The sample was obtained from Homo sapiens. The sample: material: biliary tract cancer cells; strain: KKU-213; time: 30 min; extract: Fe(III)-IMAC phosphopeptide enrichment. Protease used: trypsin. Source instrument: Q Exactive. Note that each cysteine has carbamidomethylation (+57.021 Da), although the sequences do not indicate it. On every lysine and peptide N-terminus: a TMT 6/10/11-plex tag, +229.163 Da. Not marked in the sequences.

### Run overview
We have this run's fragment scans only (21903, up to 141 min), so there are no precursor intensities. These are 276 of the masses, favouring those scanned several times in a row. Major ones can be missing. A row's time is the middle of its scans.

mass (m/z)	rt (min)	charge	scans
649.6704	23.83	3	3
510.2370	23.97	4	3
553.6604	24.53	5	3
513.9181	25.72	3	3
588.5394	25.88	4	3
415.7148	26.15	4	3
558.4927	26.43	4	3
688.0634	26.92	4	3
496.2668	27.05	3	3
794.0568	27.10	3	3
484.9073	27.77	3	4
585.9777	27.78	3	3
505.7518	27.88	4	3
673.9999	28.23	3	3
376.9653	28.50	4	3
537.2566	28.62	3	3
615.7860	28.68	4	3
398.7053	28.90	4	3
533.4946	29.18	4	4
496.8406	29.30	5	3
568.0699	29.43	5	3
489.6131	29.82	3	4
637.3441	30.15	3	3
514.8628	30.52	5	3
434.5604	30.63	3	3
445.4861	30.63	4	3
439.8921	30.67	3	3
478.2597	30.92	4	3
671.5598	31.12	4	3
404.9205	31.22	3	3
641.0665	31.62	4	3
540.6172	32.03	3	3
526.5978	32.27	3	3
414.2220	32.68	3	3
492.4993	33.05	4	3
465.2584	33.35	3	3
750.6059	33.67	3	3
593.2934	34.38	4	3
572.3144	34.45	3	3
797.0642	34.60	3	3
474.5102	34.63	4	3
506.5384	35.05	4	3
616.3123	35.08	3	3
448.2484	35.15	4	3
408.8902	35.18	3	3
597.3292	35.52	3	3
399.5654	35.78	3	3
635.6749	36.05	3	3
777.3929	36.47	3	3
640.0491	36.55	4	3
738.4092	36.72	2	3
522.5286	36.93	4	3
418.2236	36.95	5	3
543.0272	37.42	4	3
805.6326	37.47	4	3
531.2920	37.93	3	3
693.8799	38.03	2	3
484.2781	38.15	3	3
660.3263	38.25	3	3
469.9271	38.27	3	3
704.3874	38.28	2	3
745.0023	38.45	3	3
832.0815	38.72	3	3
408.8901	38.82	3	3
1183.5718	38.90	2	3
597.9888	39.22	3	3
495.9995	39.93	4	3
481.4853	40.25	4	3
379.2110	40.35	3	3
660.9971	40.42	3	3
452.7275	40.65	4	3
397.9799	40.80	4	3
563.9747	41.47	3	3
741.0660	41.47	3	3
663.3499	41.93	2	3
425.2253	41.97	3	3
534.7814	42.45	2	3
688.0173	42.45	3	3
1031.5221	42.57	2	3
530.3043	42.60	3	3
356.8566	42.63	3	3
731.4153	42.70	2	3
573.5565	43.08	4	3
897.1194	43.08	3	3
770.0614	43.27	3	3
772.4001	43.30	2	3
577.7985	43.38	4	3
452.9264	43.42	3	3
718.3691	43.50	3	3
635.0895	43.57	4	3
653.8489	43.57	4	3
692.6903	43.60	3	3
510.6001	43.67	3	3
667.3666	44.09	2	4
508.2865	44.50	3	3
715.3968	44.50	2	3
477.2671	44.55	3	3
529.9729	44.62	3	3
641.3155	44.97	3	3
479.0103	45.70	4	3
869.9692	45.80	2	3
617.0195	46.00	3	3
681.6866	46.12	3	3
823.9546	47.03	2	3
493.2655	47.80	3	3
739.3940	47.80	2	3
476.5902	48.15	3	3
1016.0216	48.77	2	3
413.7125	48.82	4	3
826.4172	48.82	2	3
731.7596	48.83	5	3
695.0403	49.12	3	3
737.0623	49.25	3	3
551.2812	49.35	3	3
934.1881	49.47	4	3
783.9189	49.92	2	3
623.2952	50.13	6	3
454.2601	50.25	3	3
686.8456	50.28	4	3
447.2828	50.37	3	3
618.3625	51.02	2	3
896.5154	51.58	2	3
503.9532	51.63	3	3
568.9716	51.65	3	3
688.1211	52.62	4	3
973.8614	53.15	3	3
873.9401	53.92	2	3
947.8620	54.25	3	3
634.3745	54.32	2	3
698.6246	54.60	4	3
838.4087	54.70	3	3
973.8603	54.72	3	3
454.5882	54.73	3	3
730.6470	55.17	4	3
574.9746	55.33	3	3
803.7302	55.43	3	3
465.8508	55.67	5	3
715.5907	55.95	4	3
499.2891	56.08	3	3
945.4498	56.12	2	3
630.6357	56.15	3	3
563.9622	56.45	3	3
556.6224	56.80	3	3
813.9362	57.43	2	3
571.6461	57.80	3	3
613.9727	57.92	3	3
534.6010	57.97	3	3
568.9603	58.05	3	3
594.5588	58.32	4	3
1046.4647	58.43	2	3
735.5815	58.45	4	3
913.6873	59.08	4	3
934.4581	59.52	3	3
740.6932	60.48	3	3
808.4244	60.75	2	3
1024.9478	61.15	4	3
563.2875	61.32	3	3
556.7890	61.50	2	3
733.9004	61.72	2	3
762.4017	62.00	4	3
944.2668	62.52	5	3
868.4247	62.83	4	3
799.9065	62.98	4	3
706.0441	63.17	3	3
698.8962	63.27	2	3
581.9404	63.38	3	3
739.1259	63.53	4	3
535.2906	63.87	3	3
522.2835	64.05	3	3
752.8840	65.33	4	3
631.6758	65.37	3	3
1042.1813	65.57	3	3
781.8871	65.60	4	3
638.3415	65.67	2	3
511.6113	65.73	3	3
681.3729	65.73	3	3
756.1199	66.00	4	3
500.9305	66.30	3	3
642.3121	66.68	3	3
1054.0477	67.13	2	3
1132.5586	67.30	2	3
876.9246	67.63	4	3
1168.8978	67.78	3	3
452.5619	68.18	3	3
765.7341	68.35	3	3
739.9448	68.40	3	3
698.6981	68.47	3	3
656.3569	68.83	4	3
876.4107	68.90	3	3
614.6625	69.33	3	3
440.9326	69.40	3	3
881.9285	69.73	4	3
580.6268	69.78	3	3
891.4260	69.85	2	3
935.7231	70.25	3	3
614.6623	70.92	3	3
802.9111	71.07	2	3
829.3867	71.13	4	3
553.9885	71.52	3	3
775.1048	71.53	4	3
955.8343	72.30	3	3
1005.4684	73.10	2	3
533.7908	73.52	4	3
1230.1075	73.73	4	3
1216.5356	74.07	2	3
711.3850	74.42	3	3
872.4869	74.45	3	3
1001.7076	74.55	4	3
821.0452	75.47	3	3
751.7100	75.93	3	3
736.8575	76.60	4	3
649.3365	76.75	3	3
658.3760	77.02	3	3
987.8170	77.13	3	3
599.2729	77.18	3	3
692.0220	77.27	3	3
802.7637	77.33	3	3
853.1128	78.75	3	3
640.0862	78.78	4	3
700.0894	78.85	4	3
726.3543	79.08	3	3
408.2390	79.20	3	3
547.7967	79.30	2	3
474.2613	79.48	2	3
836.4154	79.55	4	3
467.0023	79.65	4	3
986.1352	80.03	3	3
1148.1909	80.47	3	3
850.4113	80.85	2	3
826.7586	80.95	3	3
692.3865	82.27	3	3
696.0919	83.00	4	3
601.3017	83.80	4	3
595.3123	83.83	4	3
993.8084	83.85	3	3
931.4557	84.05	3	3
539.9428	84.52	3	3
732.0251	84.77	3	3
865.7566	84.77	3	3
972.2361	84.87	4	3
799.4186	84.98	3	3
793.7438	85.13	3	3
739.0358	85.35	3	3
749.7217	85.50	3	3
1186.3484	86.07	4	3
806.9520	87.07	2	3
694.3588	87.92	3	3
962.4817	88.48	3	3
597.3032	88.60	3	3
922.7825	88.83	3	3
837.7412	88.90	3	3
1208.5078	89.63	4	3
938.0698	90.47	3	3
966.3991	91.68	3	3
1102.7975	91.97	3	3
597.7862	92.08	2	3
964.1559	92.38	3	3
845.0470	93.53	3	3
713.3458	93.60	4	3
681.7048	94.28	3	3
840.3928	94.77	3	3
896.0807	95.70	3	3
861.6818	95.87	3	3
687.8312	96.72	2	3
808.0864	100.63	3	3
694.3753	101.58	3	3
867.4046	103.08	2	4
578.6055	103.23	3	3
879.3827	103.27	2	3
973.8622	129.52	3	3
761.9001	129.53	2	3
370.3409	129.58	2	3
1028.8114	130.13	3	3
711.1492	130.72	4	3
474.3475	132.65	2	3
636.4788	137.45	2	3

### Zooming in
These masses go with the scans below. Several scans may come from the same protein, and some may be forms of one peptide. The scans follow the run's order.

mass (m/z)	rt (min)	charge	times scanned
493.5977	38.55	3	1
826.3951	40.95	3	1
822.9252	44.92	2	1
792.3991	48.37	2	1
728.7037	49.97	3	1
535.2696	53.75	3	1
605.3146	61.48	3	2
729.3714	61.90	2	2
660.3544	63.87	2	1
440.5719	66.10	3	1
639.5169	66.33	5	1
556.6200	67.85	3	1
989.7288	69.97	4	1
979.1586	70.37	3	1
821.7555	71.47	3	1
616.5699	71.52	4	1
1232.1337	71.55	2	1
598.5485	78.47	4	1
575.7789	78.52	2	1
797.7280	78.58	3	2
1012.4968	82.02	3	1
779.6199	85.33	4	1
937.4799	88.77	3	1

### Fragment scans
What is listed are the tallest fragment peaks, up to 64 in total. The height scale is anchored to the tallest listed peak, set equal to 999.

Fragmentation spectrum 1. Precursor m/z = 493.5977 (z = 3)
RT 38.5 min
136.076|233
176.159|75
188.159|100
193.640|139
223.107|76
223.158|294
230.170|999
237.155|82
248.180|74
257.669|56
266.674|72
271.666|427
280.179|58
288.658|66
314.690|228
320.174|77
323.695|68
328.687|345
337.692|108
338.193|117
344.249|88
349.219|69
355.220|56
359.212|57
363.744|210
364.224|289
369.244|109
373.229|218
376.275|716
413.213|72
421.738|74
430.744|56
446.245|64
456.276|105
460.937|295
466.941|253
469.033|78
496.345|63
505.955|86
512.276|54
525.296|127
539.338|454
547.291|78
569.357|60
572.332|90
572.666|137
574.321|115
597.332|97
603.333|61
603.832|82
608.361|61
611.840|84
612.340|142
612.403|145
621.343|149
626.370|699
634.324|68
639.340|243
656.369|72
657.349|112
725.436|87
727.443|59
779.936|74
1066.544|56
Ranked matches:
1. RSS(ph)NVSYK (0.98)
Protein: Cation-independent mannose-6-phosphate receptor (IGF2R, P11717)
Peaks accounted for: 136.076 (Imm-Y) | 193.640 (b(1)(2+)) | 230.170 (cleaved tag) | 237.155 (b(2)(2+)) | 271.666 (b(3)-H3PO4(2+)) | 328.687 (b(4)-H3PO4(2+)) | 376.275 (y(1)) | 421.738 (b(6)-H3PO4(2+)) | 456.276 (b(2)-NH3) | 460.937 (precursor-H3PO4(3+)) | 539.338 (y(2)) | 608.361 (y(3)-H2O) | 626.370 (y(3)) | 656.369 (b(4)-H3PO4) | 725.436 (y(4))

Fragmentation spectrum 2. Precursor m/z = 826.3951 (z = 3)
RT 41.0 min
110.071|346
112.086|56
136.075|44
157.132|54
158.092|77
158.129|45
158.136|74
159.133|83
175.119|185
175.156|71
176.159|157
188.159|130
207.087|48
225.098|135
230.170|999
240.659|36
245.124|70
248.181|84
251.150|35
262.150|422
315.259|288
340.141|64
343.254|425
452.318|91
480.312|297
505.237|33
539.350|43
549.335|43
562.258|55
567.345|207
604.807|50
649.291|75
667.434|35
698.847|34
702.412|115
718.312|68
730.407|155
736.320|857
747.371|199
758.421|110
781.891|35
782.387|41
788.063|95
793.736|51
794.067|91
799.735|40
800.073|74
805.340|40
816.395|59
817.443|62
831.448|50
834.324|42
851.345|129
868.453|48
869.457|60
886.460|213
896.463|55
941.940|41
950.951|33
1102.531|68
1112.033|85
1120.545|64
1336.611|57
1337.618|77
Ranked matches:
1. LHSYSS(ph)PSTKN(deam)SSGGGESR (0.90)
Protein: RNA-binding protein 15 (RBM15, Q96T37)
Peaks accounted for: 110.071 (Imm-H) | 112.086 (Imm-R-NH3) | 136.075 (Imm-Y) | 158.092 (y(1)-NH3) | 175.119 (y(1)) | 207.087 (int. HS-H2O) | 225.098 (int. HS) | 230.170 (cleaved tag) | 240.659 (b(2)(2+)) | 245.124 (y(2)-NH3) | 262.150 (y(2)) | 315.259 (a(1)) | 343.254 (b(1)) | 452.318 (a(2)) | 480.312 (b(2)) | 505.237 (y(5)) | 539.350 (a(3)) | 549.335 (b(3)-H2O) | 562.258 (y(6)) | 567.345 (b(3)) | 604.807 (y(10)(2+)) | 649.291 (y(7)) | 698.847 (y(12)(2+)) | 702.412 (a(4)) | 718.312 (y(8)-H2O) | 730.407 (b(4)) | 736.320 (y(8)) | 747.371 (y(13)(2+)) | 758.421 (int. PSTKN(deam)) | 793.736 (precursor-H3PO4(3+)) | 794.067 (precursor-H3PO4(3+) iso1) | 817.443 (b(5)) | 834.324 (y(9)-NH3) | 851.345 (y(9)) | 886.460 (b(6)-H3PO4)

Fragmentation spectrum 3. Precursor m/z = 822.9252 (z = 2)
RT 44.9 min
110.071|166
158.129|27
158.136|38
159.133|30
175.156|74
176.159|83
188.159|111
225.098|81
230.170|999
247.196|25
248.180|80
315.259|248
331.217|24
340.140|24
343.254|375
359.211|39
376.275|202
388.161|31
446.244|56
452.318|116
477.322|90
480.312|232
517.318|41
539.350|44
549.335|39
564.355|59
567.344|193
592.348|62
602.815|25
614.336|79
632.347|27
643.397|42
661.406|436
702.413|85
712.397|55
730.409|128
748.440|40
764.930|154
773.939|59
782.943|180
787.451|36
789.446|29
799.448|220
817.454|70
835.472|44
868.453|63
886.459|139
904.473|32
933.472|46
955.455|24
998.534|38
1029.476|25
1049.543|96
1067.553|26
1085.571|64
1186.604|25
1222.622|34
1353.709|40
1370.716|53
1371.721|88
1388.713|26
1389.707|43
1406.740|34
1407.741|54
Against scan 2, this peptide measures about 832.33 Da lighter. Shared peaks include that scan's b(1), b(2), b(3) and b(4).
Ranked matches:
1. LHSYS(ph)SPSTK (0.60)
2. LHS(ph)YSSPSTK (0.30)
3. LHSYSS(ph)PSTK (0.05)
Too few site-determining ions to place the modification firmly.
Protein: RNA-binding protein 15 (RBM15, Q96T37)
Peaks accounted for (best match): 110.071 (Imm-H) | 225.098 (int. HS) | 230.170 (cleaved tag) | 315.259 (a(1)) | 343.254 (b(1)) | 376.275 (y(1)) | 388.161 (int. HSY) | 452.318 (a(2)) | 477.322 (y(2)) | 480.312 (b(2)) | 539.350 (a(3)) | 549.335 (b(3)-H2O) | 564.355 (y(3)) | 567.344 (b(3)) | 602.815 (y(9)-H3PO4(2+)) | 643.397 (y(4)-H2O) | 661.406 (y(4)) | 702.413 (a(4)) | 712.397 (b(4)-H2O) | 730.409 (b(4)) | 748.440 (y(5)) | 773.939 (precursor-H3PO4(2+)) | 817.454 (y(6)-H3PO4) | 886.459 (b(6)-H3PO4) | 1067.553 (y(8)-H3PO4)

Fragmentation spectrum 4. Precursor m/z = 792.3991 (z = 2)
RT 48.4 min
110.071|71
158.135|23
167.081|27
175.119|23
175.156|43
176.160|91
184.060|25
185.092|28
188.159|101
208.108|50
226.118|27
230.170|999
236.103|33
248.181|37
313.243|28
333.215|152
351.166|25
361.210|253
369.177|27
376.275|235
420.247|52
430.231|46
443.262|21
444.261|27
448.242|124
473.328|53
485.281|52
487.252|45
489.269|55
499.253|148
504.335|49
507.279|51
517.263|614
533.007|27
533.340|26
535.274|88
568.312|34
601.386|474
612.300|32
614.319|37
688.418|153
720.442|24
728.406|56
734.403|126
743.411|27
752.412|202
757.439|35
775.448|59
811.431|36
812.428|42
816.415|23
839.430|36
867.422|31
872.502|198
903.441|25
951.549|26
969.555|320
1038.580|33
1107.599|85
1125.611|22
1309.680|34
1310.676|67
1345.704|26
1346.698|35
Ranked matches:
1. MSS(ph)PPSSPQK (0.99)
Protein: Fibronectin type-III domain-containing protein 3A (FNDC3A, Q9Y2H6)
Peaks accounted for: 167.081 (int. PS-H2O) | 185.092 (int. PS) | 226.118 (int. PQ) | 230.170 (cleaved tag) | 333.215 (a(1)) | 361.210 (b(1)) | 369.177 (int. PPSS) | 376.275 (y(1)) | 420.247 (a(2)) | 430.231 (b(2)-H2O) | 448.242 (b(2)) | 485.281 (y(7)(2+)) | 504.335 (y(2)) | 517.263 (b(3)-H3PO4) | 601.386 (y(3)) | 612.300 (y(9)(2+)) | 614.319 (b(4)-H3PO4) | 688.418 (y(4)) | 743.411 (precursor-H3PO4(2+)) | 757.439 (y(5)-H2O) | 775.448 (y(5)) | 872.502 (y(6)) | 951.549 (y(7)-H2O) | 969.555 (y(7)) | 1038.580 (y(8)-H3PO4) | 1125.611 (y(9)-H3PO4)

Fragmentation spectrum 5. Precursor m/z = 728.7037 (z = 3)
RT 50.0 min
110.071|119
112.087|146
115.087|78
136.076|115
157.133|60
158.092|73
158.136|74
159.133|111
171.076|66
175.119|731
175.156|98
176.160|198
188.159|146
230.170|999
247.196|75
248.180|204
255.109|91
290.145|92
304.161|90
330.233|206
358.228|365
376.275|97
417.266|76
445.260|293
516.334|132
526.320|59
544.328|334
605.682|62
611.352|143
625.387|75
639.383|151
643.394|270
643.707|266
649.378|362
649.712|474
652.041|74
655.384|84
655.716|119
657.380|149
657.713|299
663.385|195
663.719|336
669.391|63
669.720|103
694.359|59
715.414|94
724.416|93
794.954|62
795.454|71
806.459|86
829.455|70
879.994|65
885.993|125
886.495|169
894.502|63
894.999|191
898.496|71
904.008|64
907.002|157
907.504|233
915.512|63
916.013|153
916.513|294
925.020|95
Ranked matches:
1. QSVVYGGKS(ph)T(ph)IRDR (0.90)
2. QSVVY(ph)GGKS(ph)TIRDR (0.05)
Too few site-determining ions to place the modification firmly.
Protein: U4/U6 small nuclear ribonucleoprotein Prp31 (PRPF31, Q8WWY3)
Peaks accounted for (best match): 112.087 (Imm-R-NH3) | 136.076 (Imm-Y) | 158.092 (y(1)-NH3) | 175.119 (y(1)) | 230.170 (cleaved tag) | 290.145 (y(2)) | 330.233 (a(1)) | 358.228 (b(1)) | 417.266 (a(2)) | 445.260 (b(2)) | 516.334 (a(3)) | 526.320 (b(3)-H2O) | 544.328 (b(3)) | 625.387 (b(4)-H2O) | 639.383 (b(8)(2+)) | 643.394 (b(4)) | 806.459 (b(5))

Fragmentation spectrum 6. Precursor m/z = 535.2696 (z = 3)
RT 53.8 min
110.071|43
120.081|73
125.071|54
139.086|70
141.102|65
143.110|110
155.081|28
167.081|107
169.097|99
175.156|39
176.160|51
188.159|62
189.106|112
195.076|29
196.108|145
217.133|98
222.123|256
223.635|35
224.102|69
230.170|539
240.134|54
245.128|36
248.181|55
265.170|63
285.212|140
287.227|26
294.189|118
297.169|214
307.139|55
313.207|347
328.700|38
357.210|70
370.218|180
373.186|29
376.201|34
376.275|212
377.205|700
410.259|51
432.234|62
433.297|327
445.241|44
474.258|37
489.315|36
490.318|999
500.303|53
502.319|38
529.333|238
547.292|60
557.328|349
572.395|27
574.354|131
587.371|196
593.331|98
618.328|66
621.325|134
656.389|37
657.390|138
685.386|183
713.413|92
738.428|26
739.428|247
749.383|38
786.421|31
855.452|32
Ranked matches:
1. M(ox)PFQTS(ph)PGGK (0.90)
2. M(ox)PFQT(ph)SPGGK (0.10)
Too few site-determining ions to place the modification firmly.
Protein: Methyl-CpG-binding protein 2 (MECP2, P51608)
Peaks accounted for (best match): 120.081 (Imm-F) | 230.170 (cleaved tag) | 294.189 (y(4)(2+)) | 328.700 (y(5)-H3PO4(2+)) | 373.186 (int. PFQ) | 376.275 (y(1)) | 377.205 (b(1)) | 410.259 (b(2)-CH4SO) | 433.297 (y(2)) | 474.258 (b(2)) | 490.318 (y(3)) | 557.328 (b(3)-CH4SO) | 587.371 (y(4)) | 593.331 (a(3)) | 621.325 (b(3)) | 656.389 (y(5)-H3PO4) | 685.386 (b(4)-CH4SO) | 749.383 (b(4))

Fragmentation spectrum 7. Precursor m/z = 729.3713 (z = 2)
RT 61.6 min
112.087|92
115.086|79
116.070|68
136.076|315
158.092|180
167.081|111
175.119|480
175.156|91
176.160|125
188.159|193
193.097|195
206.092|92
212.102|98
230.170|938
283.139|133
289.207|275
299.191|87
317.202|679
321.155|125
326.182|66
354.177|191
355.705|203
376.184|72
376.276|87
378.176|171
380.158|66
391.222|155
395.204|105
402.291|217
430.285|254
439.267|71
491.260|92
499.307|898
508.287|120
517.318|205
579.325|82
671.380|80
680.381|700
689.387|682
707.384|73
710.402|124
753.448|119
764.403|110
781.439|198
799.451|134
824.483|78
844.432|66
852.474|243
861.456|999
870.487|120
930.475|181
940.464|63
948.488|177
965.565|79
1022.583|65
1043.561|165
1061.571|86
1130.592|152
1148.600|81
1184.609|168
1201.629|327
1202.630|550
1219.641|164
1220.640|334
Ranked matches:
1. SLS(ph)PGGAALGYR (0.99)
Protein: RNA-binding protein 15 (RBM15, Q96T37)
Peaks accounted for: 112.087 (Imm-R-NH3) | 136.076 (Imm-Y) | 158.092 (y(1)-NH3) | 175.119 (y(1)) | 212.102 (int. PGG) | 230.170 (cleaved tag) | 283.139 (int. PGGA) | 289.207 (a(1)) | 317.202 (b(1)) | 321.155 (y(2)-NH3) | 354.177 (int. PGGAA) | 378.176 (y(3)-NH3) | 395.204 (y(3)) | 402.291 (a(2)) | 430.285 (b(2)) | 491.260 (y(4)-NH3) | 499.307 (b(3)-H3PO4) | 508.287 (y(4)) | 579.325 (y(5)) | 680.381 (precursor-H3PO4(2+)) | 707.384 (y(7)) | 710.402 (b(6)-H3PO4) | 764.403 (y(8)) | 781.439 (b(7)-H3PO4) | 844.432 (y(9)-NH3) | 852.474 (b(8)-H3PO4) | 861.456 (y(9)) | 930.475 (y(10)-H3PO4) | 965.565 (b(9)-H3PO4) | 1022.583 (b(10)-H3PO4) | 1043.561 (y(11)-H3PO4)

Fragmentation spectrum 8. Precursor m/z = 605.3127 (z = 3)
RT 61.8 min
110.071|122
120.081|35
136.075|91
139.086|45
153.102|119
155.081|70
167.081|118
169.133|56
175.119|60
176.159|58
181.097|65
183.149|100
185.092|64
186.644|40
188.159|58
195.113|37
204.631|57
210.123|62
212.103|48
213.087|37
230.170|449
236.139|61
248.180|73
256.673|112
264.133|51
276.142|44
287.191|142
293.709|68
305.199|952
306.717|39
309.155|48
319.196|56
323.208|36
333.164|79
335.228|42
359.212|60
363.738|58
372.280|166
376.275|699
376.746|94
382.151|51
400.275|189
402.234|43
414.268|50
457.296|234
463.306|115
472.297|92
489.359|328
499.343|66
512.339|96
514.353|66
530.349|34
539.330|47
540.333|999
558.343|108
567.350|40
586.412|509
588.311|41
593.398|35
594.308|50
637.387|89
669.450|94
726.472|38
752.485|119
Ranked matches:
1. GIGT(ph)PPNTT(ph)PIK (0.85)
2. GIGTPPNT(ph)T(ph)PIK (0.15)
Too few site-determining ions to place the modification firmly.
Protein: Histone-lysine N-methyltransferase NSD2 (NSD2, O96028)
Peaks accounted for (best match): 195.113 (int. PP) | 212.103 (int. PN) | 230.170 (cleaved tag) | 287.191 (b(1)) | 293.709 (y(3)(2+)) | 309.155 (int. PPN) | 335.228 (y(4)-H3PO4(2+)) | 372.280 (a(2)) | 376.275 (y(1)) | 400.275 (b(2)) | 457.296 (b(3)) | 489.359 (y(2)) | 540.333 (b(4)-H3PO4) | 586.412 (y(3)) | 637.387 (b(5)-H3PO4) | 669.450 (y(4)-H3PO4)

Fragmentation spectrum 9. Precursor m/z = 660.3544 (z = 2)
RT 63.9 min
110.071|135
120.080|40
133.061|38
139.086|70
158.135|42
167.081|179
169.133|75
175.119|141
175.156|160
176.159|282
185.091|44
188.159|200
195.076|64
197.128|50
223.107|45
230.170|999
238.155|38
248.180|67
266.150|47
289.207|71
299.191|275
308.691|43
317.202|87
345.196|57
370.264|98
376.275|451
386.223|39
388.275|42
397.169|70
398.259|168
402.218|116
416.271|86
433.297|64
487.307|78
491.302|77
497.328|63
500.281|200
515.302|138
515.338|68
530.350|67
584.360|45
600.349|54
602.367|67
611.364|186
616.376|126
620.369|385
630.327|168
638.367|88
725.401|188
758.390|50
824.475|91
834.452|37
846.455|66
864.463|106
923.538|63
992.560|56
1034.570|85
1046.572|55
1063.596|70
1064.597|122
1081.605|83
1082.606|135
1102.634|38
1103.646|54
Ranked matches:
1. S(ph)VVSFDK (0.99)
Protein: Scaffold attachment factor B1 (SAFB, Q15424)
Peaks accounted for: 120.080 (Imm-F) | 230.170 (cleaved tag) | 376.275 (y(1)) | 397.169 (b(1)) | 398.259 (b(2)-H3PO4) | 491.302 (y(2)) | 497.328 (b(3)-H3PO4) | 584.360 (b(4)-H3PO4) | 611.364 (precursor-H3PO4(2+)) | 638.367 (y(3)) | 725.401 (y(4)) | 824.475 (y(5)) | 846.455 (b(6)-H3PO4) | 923.538 (y(6))

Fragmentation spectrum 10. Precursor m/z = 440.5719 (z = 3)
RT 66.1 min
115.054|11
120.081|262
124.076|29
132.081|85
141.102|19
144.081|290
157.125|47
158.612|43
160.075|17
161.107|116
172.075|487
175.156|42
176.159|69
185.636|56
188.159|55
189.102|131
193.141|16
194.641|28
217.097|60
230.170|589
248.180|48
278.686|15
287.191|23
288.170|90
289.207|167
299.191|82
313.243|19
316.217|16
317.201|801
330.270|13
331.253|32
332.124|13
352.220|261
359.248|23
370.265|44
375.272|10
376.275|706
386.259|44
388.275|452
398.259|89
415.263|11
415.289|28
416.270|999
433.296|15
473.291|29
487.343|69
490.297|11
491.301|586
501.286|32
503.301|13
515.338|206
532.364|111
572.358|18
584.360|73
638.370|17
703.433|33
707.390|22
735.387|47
The same neutral mass as scan 9, at another charge, but 2 min later. A modification may sit on another residue here, which would move the fragments between the two sites. Recurring here: that scan's y(1), y(2) and y(3).
Ranked matches:
1. SVVS(ph)FDK (0.99)
Protein: Scaffold attachment factor B1 (SAFB, Q15424)
Peaks accounted for: 120.081 (Imm-F) | 230.170 (cleaved tag) | 289.207 (a(1)) | 317.201 (b(1)) | 359.248 (y(1)-NH3) | 376.275 (y(1)) | 388.275 (a(2)) | 398.259 (b(2)-H2O) | 416.270 (b(2)) | 473.291 (y(2)-H2O) | 487.343 (a(3)) | 491.301 (y(2)) | 515.338 (b(3)) | 584.360 (b(4)-H3PO4) | 638.370 (y(3)) | 707.390 (y(4)-H3PO4)

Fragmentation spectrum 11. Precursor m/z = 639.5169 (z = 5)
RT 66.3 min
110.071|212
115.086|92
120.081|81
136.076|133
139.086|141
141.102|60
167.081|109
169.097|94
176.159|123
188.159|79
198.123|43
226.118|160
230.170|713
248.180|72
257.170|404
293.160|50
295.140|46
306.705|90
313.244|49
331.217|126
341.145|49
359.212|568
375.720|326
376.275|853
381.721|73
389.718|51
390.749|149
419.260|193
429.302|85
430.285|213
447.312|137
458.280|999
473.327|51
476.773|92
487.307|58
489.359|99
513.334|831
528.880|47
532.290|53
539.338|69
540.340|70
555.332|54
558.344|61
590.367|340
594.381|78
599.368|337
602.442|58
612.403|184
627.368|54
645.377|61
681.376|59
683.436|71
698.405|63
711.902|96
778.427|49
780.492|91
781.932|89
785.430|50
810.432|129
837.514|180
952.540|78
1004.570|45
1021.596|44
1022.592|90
Ranked matches:
1. EVPWS(ph)PS(ph)AEKASPQEN(deam)GPAVHK (0.90)
Protein: Protein PRRC2B (PRRC2B, Q5JSZ5)
Peaks accounted for: 110.071 (Imm-H) | 141.102 (int. PA-CO) | 169.097 (int. PA) | 198.123 (int. PQ-CO) | 226.118 (int. PQ) | 230.170 (cleaved tag) | 257.170 (y(2)(2+)) | 306.705 (y(3)(2+)) | 331.217 (a(1)) | 341.145 (int. N(deam)GPA) | 359.212 (b(1)) | 376.275 (y(1)) | 390.749 (y(5)(2+)) | 419.260 (y(6)(2+)) | 429.302 (int. KA) | 430.285 (a(2)) | 458.280 (b(2)) | 476.773 (y(7)(2+)) | 487.307 (int. EK) | 513.334 (y(2)) | 532.290 (y(8)-H2O(2+)) | 555.332 (b(3)) | 558.344 (int. AEK) | 612.403 (y(3)) | 645.377 (int. EKAS) | 683.436 (y(4)) | 780.492 (y(5)) | 810.432 (b(5)-H3PO4) | 837.514 (y(6)) | 952.540 (y(7))

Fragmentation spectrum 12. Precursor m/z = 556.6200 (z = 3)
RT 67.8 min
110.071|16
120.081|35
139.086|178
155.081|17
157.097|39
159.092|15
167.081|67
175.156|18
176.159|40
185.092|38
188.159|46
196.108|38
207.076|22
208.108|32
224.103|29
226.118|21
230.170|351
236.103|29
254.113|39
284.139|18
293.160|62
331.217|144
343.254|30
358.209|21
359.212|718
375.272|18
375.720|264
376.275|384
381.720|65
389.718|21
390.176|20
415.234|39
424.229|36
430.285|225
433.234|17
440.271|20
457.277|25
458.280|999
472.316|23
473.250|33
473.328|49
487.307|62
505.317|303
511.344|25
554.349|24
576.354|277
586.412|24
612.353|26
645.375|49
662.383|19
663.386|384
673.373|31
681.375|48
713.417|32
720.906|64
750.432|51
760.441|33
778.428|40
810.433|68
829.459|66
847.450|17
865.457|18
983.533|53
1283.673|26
Compared with scan 11, this peptide measures about 1525.71 Da lighter. The peaks in common include scan 11's b(1), b(2) and y(1).
Ranked matches:
1. EVPWS(ph)PSAEK (0.99)
Protein: Protein PRRC2B (PRRC2B, Q5JSZ5)
Peaks accounted for: 157.097 (int. PS-CO) | 159.092 (Imm-W) | 167.081 (int. PS-H2O) | 185.092 (int. PS) | 230.170 (cleaved tag) | 284.139 (int. PW) | 331.217 (a(1)) | 359.212 (b(1)) | 376.275 (y(1)) | 415.234 (y(6)-H3PO4(2+)) | 430.285 (a(2)) | 440.271 (b(2)-H2O) | 458.280 (b(2)) | 487.307 (y(2)-H2O) | 505.317 (y(2)) | 576.354 (y(3)) | 645.375 (y(4)-H2O) | 663.386 (y(4)) | 760.441 (y(5)) | 810.433 (b(5)-H3PO4) | 829.459 (y(6)-H3PO4)

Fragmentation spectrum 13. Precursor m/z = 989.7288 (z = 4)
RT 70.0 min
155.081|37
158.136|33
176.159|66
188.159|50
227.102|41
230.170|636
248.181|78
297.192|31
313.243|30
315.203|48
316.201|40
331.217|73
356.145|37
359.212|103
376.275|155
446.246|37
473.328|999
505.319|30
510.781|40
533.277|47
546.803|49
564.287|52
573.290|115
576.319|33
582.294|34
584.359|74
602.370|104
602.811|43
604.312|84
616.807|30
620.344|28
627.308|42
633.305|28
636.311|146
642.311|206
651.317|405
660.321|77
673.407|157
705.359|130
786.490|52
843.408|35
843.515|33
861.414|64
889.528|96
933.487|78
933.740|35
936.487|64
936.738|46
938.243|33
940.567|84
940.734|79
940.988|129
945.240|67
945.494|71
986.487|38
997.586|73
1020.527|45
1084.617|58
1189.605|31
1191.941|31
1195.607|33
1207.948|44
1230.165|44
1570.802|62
Ranked matches:
1. ESSATSS(ph)QRSS(ph)PYGTLKPEEMSGPGLAEPK (0.20)
2. ESSATS(ph)SQRSS(ph)PYGTLKPEEMSGPGLAEPK (0.15)
3. ESSATSSQRS(ph)S(ph)PYGTLKPEEMSGPGLAEPK (0.10)
4. ESSATSS(ph)QRSSPYGT(ph)LKPEEMSGPGLAEPK (0.10)
Too few site-determining ions to place the modification firmly.
Protein: Protein PRRC2B (PRRC2B, Q5JSZ5), if the peptide is right
Peaks accounted for (best match): 155.081 (int. GP) | 227.102 (int. PE) | 230.170 (cleaved tag) | 331.217 (a(1)) | 356.145 (int. PEE) | 359.212 (b(1)) | 376.275 (y(1)) | 446.246 (b(2)) | 473.328 (y(2)) | 533.277 (b(3)) | 573.290 (b(9)-H3PO4(2+)) | 576.319 (a(4)) | 584.359 (y(3)-H2O) | 602.370 (y(3)) | 604.312 (b(4)) | 616.807 (b(10)-H3PO4(2+)) | 673.407 (y(4)) | 705.359 (b(5)) | 786.490 (y(5)) | 843.515 (y(6)) | 861.414 (b(7)-H3PO4) | 889.528 (int. PYGTLK) | 940.567 (y(7)) | 997.586 (y(8)) | 1084.617 (y(9)) | 1230.165 (y(19)(2+)) | 1570.802 (y(13))

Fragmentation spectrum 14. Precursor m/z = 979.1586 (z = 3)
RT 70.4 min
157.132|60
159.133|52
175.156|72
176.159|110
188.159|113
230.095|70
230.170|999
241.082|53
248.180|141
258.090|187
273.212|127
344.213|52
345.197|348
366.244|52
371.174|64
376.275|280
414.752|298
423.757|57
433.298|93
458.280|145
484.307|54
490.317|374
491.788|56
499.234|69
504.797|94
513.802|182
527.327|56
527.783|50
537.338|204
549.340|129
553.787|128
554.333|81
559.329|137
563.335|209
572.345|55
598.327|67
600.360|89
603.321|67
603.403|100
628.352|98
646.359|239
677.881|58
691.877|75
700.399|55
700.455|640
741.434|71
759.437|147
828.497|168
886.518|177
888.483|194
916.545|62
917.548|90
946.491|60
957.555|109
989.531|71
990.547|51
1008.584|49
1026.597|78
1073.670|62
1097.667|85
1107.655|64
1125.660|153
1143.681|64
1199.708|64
Ranked matches:
1. DLTSLETTSEMEAGS(ph)PENKK as its M+1 isotope (0.98)
Protein: Terminal uridylyltransferase 7 (TUT7, Q5VYS8)
Peaks accounted for: 230.170 (cleaved tag) | 345.197 (b(1)) | 376.275 (y(1)) | 458.280 (b(2)) | 537.338 (y(5)(2+)) | 559.329 (b(3)) | 600.360 (y(7)-H3PO4(2+)) | 628.352 (b(4)-H2O) | 646.359 (b(4)) | 700.399 (y(9)-H3PO4(2+)) | 741.434 (b(5)-H2O) | 759.437 (b(5)) | 888.483 (b(6)) | 989.531 (b(7)) | 1073.670 (y(5)) | 1199.708 (y(7)-H3PO4)

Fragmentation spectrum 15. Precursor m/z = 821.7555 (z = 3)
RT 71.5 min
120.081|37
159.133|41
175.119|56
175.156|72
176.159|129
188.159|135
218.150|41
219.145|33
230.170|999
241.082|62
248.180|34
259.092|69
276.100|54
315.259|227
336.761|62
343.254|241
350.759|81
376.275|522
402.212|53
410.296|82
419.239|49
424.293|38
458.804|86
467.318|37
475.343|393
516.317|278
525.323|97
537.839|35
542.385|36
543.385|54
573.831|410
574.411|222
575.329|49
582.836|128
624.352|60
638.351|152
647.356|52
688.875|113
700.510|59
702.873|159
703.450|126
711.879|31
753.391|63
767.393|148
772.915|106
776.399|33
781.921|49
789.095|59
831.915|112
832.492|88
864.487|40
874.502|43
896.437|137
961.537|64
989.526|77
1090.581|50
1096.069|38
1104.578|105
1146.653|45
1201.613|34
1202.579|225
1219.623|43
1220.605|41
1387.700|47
Ranked matches:
1. LKFS(ph)DDEEEEEVVK (0.99)
Protein: Protein PRRC2B (PRRC2B, Q5JSZ5)
Peaks accounted for: 120.081 (Imm-F) | 230.170 (cleaved tag) | 241.082 (int. EE-H2O) | 259.092 (int. EE) | 315.259 (a(1)) | 343.254 (b(1)) | 350.759 (b(2)(2+)) | 376.275 (y(1)) | 424.293 (b(3)(2+)) | 458.804 (b(4)-H3PO4(2+)) | 475.343 (y(2)) | 516.317 (b(5)-H3PO4(2+)) | 573.831 (b(6)-H3PO4(2+)) | 574.411 (y(3)) | 638.351 (b(7)-H3PO4(2+)) | 700.510 (b(2)) | 702.873 (b(8)-H3PO4(2+)) | 703.450 (y(4)) | 767.393 (b(9)-H3PO4(2+)) | 789.095 (precursor-H3PO4(3+)) | 831.915 (b(10)-H3PO4(2+)) | 832.492 (y(5)) | 896.437 (b(11)-H3PO4(2+)) | 961.537 (y(6)) | 1090.581 (y(7)) | 1146.653 (b(6)-H3PO4) | 1201.613 (y(8)-H2O) | 1219.623 (y(8))

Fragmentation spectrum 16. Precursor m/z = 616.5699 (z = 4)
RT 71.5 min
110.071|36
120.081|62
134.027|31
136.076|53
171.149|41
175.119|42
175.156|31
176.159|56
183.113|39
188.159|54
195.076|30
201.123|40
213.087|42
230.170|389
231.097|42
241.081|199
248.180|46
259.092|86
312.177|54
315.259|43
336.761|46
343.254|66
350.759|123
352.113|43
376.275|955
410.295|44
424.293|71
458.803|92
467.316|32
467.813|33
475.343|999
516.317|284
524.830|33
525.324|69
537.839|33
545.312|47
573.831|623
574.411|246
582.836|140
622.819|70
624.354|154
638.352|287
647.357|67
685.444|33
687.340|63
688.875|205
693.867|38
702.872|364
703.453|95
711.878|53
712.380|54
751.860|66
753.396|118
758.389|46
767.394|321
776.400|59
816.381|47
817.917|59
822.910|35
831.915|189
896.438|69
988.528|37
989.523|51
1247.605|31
Same neutral mass as scan 15, at another charge and at about the same time. The peaks in common include that scan's b(1), b(2)(2+), b(3)(2+), y(1), y(2), y(3) and y(4).
Ranked matches:
1. LKFS(ph)DDEEEEEVVK (0.99)
Protein: Protein PRRC2B (PRRC2B, Q5JSZ5)
Peaks accounted for: 120.081 (Imm-F) | 230.170 (cleaved tag) | 231.097 (int. EE-CO) | 241.081 (int. EE-H2O) | 259.092 (int. EE) | 315.259 (a(1)) | 343.254 (b(1)) | 350.759 (b(2)(2+)) | 376.275 (y(1)) | 424.293 (b(3)(2+)) | 458.803 (b(4)-H3PO4(2+)) | 475.343 (y(2)) | 516.317 (b(5)-H3PO4(2+)) | 573.831 (b(6)-H3PO4(2+)) | 574.411 (y(3)) | 622.819 (b(6)(2+)) | 638.352 (b(7)-H3PO4(2+)) | 685.444 (y(4)-H2O) | 687.340 (b(7)(2+)) | 702.872 (b(8)-H3PO4(2+)) | 703.453 (y(4)) | 751.860 (b(8)(2+)) | 767.394 (b(9)-H3PO4(2+)) | 816.381 (b(9)(2+)) | 831.915 (b(10)-H3PO4(2+)) | 896.438 (b(11)-H3PO4(2+))

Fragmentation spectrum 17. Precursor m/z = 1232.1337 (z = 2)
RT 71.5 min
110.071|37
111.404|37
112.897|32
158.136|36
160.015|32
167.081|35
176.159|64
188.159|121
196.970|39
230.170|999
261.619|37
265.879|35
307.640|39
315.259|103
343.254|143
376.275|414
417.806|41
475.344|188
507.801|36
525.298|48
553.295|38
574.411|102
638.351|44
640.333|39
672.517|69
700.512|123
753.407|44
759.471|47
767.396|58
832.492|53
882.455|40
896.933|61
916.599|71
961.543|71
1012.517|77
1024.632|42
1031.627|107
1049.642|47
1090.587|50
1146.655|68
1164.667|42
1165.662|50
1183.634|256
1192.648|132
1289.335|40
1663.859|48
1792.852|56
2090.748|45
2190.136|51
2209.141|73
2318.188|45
Same neutral mass as scan 16, in a different charge state and at about the same time. Recurring here: scan 16's b(1), y(1), y(2) and y(3).
Ranked matches:
1. LKFS(ph)DDEEEEEVVK (0.99)
Protein: Protein PRRC2B (PRRC2B, Q5JSZ5)
Peaks accounted for: 230.170 (cleaved tag) | 315.259 (a(1)) | 343.254 (b(1)) | 376.275 (y(1)) | 475.344 (y(2)) | 574.411 (y(3)) | 638.351 (b(7)-H3PO4(2+)) | 672.517 (a(2)) | 700.512 (b(2)) | 767.396 (b(9)-H3PO4(2+)) | 832.492 (y(5)) | 916.599 (b(4)-H3PO4) | 961.543 (y(6)) | 1031.627 (b(5)-H3PO4) | 1090.587 (y(7)) | 1146.655 (b(6)-H3PO4)

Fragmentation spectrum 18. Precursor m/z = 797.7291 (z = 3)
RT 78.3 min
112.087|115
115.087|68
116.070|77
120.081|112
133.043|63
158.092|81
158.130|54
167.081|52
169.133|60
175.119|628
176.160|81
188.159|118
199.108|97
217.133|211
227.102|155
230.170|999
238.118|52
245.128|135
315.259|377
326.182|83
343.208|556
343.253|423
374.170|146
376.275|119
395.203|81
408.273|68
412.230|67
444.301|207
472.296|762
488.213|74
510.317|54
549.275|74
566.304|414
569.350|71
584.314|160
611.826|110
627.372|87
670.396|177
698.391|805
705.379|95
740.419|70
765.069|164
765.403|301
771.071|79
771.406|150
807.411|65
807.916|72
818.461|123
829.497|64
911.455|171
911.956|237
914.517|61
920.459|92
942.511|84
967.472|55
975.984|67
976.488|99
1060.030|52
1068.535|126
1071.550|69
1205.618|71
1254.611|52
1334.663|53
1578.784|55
Ranked matches:
1. IEPEPFENCLLRPGS(ph)PAR (0.99)
Protein: Glutathione synthetase (GSS, P48637)
Peaks accounted for: 112.087 (Imm-R-NH3) | 120.081 (Imm-F) | 133.043 (Imm-C(cam)) | 158.092 (y(1)-NH3) | 175.119 (y(1)) | 199.108 (int. EP-CO) | 217.133 (int. PF-CO) | 227.102 (int. EP) | 230.170 (cleaved tag) | 245.128 (int. PF) | 315.259 (a(1)) | 326.182 (y(3)-NH3) | 343.208 (y(3)) | 343.253 (b(1)) | 374.170 (int. EPF) | 412.230 (y(4)-H3PO4) | 444.301 (a(2)) | 472.296 (b(2)) | 488.213 (int. PFEN) | 566.304 (y(6)-H3PO4) | 569.350 (b(3)) | 611.826 (y(11)-H3PO4(2+)) | 670.396 (a(4)) | 698.391 (b(4)) | 765.069 (precursor-H3PO4(3+)) | 765.403 (precursor-H3PO4(3+) iso1) | 911.455 (y(16)-H3PO4(2+)) | 911.956 (y(16)-H3PO4(2+) iso1) | 914.517 (a(6)) | 942.511 (b(6)) | 1071.550 (b(7))

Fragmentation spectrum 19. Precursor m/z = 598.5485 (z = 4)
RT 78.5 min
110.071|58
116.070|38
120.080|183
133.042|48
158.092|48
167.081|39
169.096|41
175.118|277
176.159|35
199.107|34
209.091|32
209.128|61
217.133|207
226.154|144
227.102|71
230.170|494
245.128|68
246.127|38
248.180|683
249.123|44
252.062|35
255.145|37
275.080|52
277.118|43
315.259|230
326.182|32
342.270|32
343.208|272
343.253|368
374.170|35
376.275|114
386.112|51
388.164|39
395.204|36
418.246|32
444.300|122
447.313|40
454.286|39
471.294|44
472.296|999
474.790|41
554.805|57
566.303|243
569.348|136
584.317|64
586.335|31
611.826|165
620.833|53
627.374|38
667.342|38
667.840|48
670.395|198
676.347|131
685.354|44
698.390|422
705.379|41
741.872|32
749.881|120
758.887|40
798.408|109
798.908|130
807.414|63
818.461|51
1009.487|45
The same neutral mass as scan 18, in a different charge state and at about the same time. Shared peaks include scan 18's b(1), b(2), b(3), b(4), y(1) and y(3).
Ranked matches:
1. IEPEPFENCLLRPGS(ph)PAR (0.99)
Protein: Glutathione synthetase (GSS, P48637)
Peaks accounted for: 120.080 (Imm-F) | 133.042 (Imm-C(cam)) | 158.092 (y(1)-NH3) | 169.096 (int. PA) | 175.118 (y(1)) | 199.107 (int. EP-CO) | 209.091 (int. EP-H2O) | 217.133 (int. PF-CO) | 227.102 (int. EP) | 230.170 (cleaved tag) | 245.128 (int. PF) | 249.123 (int. FE-CO) | 275.080 (int. NC) | 277.118 (int. FE) | 315.259 (a(1)) | 326.182 (y(3)-NH3) | 343.208 (y(3)) | 343.253 (b(1)) | 374.170 (int. EPF) | 388.164 (int. NCL) | 418.246 (y(8)-H3PO4(2+)) | 444.300 (a(2)) | 454.286 (b(2)-H2O) | 472.296 (b(2)) | 474.790 (y(9)-H3PO4(2+)) | 554.805 (y(10)-H3PO4(2+)) | 566.303 (y(6)-H3PO4) | 569.348 (b(3)) | 611.826 (y(11)-H3PO4(2+)) | 670.395 (a(4)) | 676.347 (y(12)-H3PO4(2+)) | 698.390 (b(4)) | 749.881 (y(13)-H3PO4(2+)) | 798.408 (y(14)-H3PO4(2+)) | 798.908 (y(14)-H3PO4(2+) iso1)

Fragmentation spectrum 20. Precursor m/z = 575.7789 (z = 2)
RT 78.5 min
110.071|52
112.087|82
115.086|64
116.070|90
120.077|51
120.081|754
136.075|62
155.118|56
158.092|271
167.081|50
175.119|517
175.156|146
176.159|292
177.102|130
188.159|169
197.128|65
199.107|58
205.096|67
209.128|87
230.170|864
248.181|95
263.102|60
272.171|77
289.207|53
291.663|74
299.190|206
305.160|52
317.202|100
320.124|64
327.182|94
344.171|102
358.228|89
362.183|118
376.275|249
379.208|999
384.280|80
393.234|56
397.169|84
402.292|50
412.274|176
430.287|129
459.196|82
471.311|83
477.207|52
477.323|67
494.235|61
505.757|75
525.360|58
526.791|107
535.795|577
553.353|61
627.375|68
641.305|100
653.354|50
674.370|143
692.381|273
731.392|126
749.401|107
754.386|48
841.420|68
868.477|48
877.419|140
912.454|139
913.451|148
Ranked matches:
1. S(ph)IFDGFR (0.99)
Protein: UBX domain-containing protein 7 (UBXN7, O94888)
Peaks accounted for: 112.087 (Imm-R-NH3) | 120.081 (Imm-F) | 158.092 (y(1)-NH3) | 175.119 (y(1)) | 230.170 (cleaved tag) | 305.160 (y(2)-NH3) | 320.124 (int. FDG) | 362.183 (y(3)-NH3) | 379.208 (y(3)) | 397.169 (b(1)) | 412.274 (b(2)-H3PO4) | 477.207 (y(4)-NH3) | 494.235 (y(4)) | 526.791 (precursor-H3PO4(2+)) | 641.305 (y(5)) | 674.370 (b(4)-H3PO4) | 731.392 (b(5)-H3PO4) | 754.386 (y(6))

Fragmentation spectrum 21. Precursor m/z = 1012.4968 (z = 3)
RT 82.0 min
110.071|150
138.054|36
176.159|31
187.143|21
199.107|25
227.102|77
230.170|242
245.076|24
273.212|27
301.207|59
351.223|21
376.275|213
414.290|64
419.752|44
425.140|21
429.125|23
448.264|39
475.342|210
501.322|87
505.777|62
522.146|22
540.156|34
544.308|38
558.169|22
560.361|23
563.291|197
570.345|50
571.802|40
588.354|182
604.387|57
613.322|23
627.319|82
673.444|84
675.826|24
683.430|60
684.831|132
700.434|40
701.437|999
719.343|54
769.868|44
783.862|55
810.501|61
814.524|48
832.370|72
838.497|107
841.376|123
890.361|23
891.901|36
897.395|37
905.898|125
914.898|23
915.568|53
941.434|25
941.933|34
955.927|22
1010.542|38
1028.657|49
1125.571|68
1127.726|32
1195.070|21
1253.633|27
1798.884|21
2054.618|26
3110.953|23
Ranked matches:
1. ALSSLHGDDQDS(ph)EDEVLTIPEVK (0.99)
Protein: Cation-independent mannose-6-phosphate receptor (IGF2R, P11717)
Peaks accounted for: 110.071 (Imm-H) | 199.107 (int. PE-CO) | 227.102 (int. PE) | 230.170 (cleaved tag) | 245.076 (int. ED) | 273.212 (a(1)) | 301.207 (b(1)) | 351.223 (y(4)(2+)) | 376.275 (y(1)) | 414.290 (b(2)) | 419.752 (b(6)(2+)) | 425.140 (int. HGDD) | 448.264 (b(7)(2+)) | 475.342 (y(2)) | 501.322 (b(3)) | 505.777 (b(8)(2+)) | 560.361 (a(4)) | 563.291 (b(9)(2+)) | 570.345 (b(4)-H2O) | 588.354 (b(4)) | 604.387 (y(3)) | 627.319 (b(10)(2+)) | 673.444 (a(5)) | 675.826 (b(11)-H2O(2+)) | 683.430 (b(5)-H2O) | 684.831 (b(11)(2+)) | 701.437 (b(5)) | 719.343 (b(12)-H3PO4(2+)) | 783.862 (b(13)-H3PO4(2+)) | 810.501 (a(6)) | 814.524 (y(5)) | 838.497 (b(6)) | 841.376 (b(14)-H3PO4(2+)) | 890.361 (b(14)(2+)) | 905.898 (b(15)-H3PO4(2+)) | 915.568 (y(6)) | 1010.542 (b(8)) | 1028.657 (y(7)) | 1125.571 (b(9)) | 1127.726 (y(8)) | 1253.633 (b(10))

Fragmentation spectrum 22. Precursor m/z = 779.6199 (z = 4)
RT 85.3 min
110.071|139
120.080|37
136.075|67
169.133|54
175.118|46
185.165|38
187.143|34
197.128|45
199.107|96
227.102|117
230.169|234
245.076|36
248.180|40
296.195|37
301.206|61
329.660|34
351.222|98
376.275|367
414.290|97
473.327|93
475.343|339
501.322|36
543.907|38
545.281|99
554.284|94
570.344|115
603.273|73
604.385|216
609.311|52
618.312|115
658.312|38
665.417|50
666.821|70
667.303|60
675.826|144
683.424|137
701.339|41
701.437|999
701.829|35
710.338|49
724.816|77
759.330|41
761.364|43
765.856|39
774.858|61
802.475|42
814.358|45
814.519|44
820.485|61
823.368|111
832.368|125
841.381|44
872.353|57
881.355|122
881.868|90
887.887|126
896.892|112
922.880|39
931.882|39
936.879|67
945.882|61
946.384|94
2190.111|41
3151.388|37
Against scan 21, this peptide measures about 79.98 Da heavier. The peaks in common include scan 21's b(1), b(2), b(3), y(1), y(2), y(3), y(4)(2+) and y(5). Moved by the same mass, divided by the ion's charge: that scan's b(9)(2+) to 603.273, b(10)(2+) to 667.303, b(11)(2+) to 724.816.
Ranked matches:
1. ALSS(ph)LHGDDQDS(ph)EDEVLTIPEVK (0.95)
Protein: Cation-independent mannose-6-phosphate receptor (IGF2R, P11717)
Peaks accounted for: 110.071 (Imm-H) | 199.107 (int. PE-CO) | 227.102 (int. PE) | 230.169 (cleaved tag) | 245.076 (int. ED) | 301.206 (b(1)) | 351.222 (y(4)(2+)) | 376.275 (y(1)) | 414.290 (b(2)) | 473.327 (a(3)) | 475.343 (y(2)) | 501.322 (b(3)) | 554.284 (b(9)-H3PO4(2+)) | 570.344 (b(4)-H3PO4) | 603.273 (b(9)(2+)) | 604.385 (y(3)) | 618.312 (b(10)-H3PO4(2+)) | 667.303 (b(10)(2+)) | 675.826 (b(11)-H3PO4(2+)) | 683.424 (b(5)-H3PO4) | 701.437 (y(4)) | 724.816 (b(11)(2+)) | 759.330 (b(12)-H3PO4(2+)) | 814.519 (y(5)) | 820.485 (b(6)-H3PO4) | 881.355 (b(14)-H3PO4(2+)) | 945.882 (b(15)-H3PO4(2+)) | 946.384 (b(15)-H3PO4(2+) iso1)

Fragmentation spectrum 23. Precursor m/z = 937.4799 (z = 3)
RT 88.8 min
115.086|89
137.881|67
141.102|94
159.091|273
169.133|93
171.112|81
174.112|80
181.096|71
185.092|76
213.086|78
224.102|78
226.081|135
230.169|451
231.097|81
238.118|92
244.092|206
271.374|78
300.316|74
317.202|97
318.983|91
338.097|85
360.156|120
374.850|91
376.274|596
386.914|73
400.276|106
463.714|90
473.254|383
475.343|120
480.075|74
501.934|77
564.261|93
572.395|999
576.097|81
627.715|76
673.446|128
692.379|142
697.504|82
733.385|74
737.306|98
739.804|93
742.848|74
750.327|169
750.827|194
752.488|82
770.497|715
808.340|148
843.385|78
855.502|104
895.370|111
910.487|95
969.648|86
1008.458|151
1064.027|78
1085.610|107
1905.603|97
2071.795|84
Ranked matches:
1. SSS(ph)PSASLTENELLWEPTPVK (0.70)
2. SS(ph)SPSASLTENELLWEPTPVK (0.15)
Too few site-determining ions to place the modification firmly.
Protein: a variant or close relative of Histone-lysine N-methyltransferase NSD2 (NSD2, O96028)
Peaks accounted for (best match): 159.091 (Imm-W) | 185.092 (int. PS) | 213.086 (int. TE-H2O) | 226.081 (int. EN-H2O) | 230.169 (cleaved tag) | 231.097 (int. TE) | 244.092 (int. EN) | 317.202 (b(1)) | 376.274 (y(1)) | 473.254 (b(3)-H3PO4) | 475.343 (y(2)) | 572.395 (y(3)) | 673.446 (y(4)) | 737.306 (b(5)-H2O) | 752.488 (y(5)-H2O) | 770.497 (y(5)) | 808.340 (b(6)-H2O) | 895.370 (b(7)-H2O) | 1008.458 (b(8)-H2O) | 1085.610 (y(7))

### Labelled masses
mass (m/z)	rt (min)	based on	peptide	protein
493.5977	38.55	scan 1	RSS(ph)NVSYK	IGF2R
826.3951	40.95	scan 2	LHSYSS(ph)PSTKN(deam)SSGGGESR	RBM15
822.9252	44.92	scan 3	LHSYS(ph)SPSTK (site uncertain)	RBM15
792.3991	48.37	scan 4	MSS(ph)PPSSPQK	FNDC3A
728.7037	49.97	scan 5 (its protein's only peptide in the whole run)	QSVVYGGKS(ph)T(ph)IRDR (site uncertain)	PRPF31 (rests on one peptide)
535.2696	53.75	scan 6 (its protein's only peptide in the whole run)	M(ox)PFQTS(ph)PGGK (site uncertain)	MECP2 (rests on one peptide)
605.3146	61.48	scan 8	GIGT(ph)PPNTT(ph)PIK (site uncertain)	NSD2
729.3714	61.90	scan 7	SLS(ph)PGGAALGYR	RBM15
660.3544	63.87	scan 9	S(ph)VVSFDK	SAFB
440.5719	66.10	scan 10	SVVS(ph)FDK	SAFB
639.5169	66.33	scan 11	EVPWS(ph)PS(ph)AEKASPQEN(deam)GPAVHK	PRRC2B
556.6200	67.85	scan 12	EVPWS(ph)PSAEK	PRRC2B
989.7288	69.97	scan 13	ESSATSS(ph)QRSS(ph)PYGTLKPEEMSGPGLAEPK (only a guess)	PRRC2B, if the peptide is right
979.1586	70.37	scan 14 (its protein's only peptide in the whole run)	DLTSLETTSEMEAGS(ph)PENKK as its M+1 isotope	TUT7 (rests on one peptide)
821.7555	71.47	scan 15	LKFS(ph)DDEEEEEVVK	PRRC2B
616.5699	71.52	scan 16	LKFS(ph)DDEEEEEVVK	PRRC2B
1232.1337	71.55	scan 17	LKFS(ph)DDEEEEEVVK	PRRC2B
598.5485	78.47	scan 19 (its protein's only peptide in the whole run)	IEPEPFENCLLRPGS(ph)PAR	GSS (rests on one peptide)
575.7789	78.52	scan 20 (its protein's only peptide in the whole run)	S(ph)IFDGFR	UBXN7 (rests on one peptide)
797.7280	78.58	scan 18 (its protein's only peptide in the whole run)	IEPEPFENCLLRPGS(ph)PAR	GSS (rests on one peptide)
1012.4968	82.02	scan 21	ALSSLHGDDQDS(ph)EDEVLTIPEVK	IGF2R
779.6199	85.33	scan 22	ALSS(ph)LHGDDQDS(ph)EDEVLTIPEVK	IGF2R
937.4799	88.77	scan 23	SSS(ph)PSASLTENELLWEPTPVK (site uncertain)	a variant or close relative of NSD2

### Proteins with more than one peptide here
- Scans 1, 21 and 22: 2 peptides of Cation-independent mannose-6-phosphate receptor (IGF2R, P11717). These scans cover residues 2345-2352 and 2398-2420 of its 2491 residues.
- Scans 2, 3 and 7: 3 peptides of RNA-binding protein 15 (RBM15, Q96T37). These scans cover residues 123-141 and 292-303 of its 977 residues.
- Scans 8 and 23: 2 peptides of Histone-lysine N-methyltransferase NSD2 (NSD2, O96028) or of its close relatives.
- Scans 11, 12, 15, 16 and 17: 3 peptides of Protein PRRC2B (PRRC2B, Q5JSZ5). These scans cover residues 385-398 and 552-573 of its 2229 residues. Scan 13 may belong here too.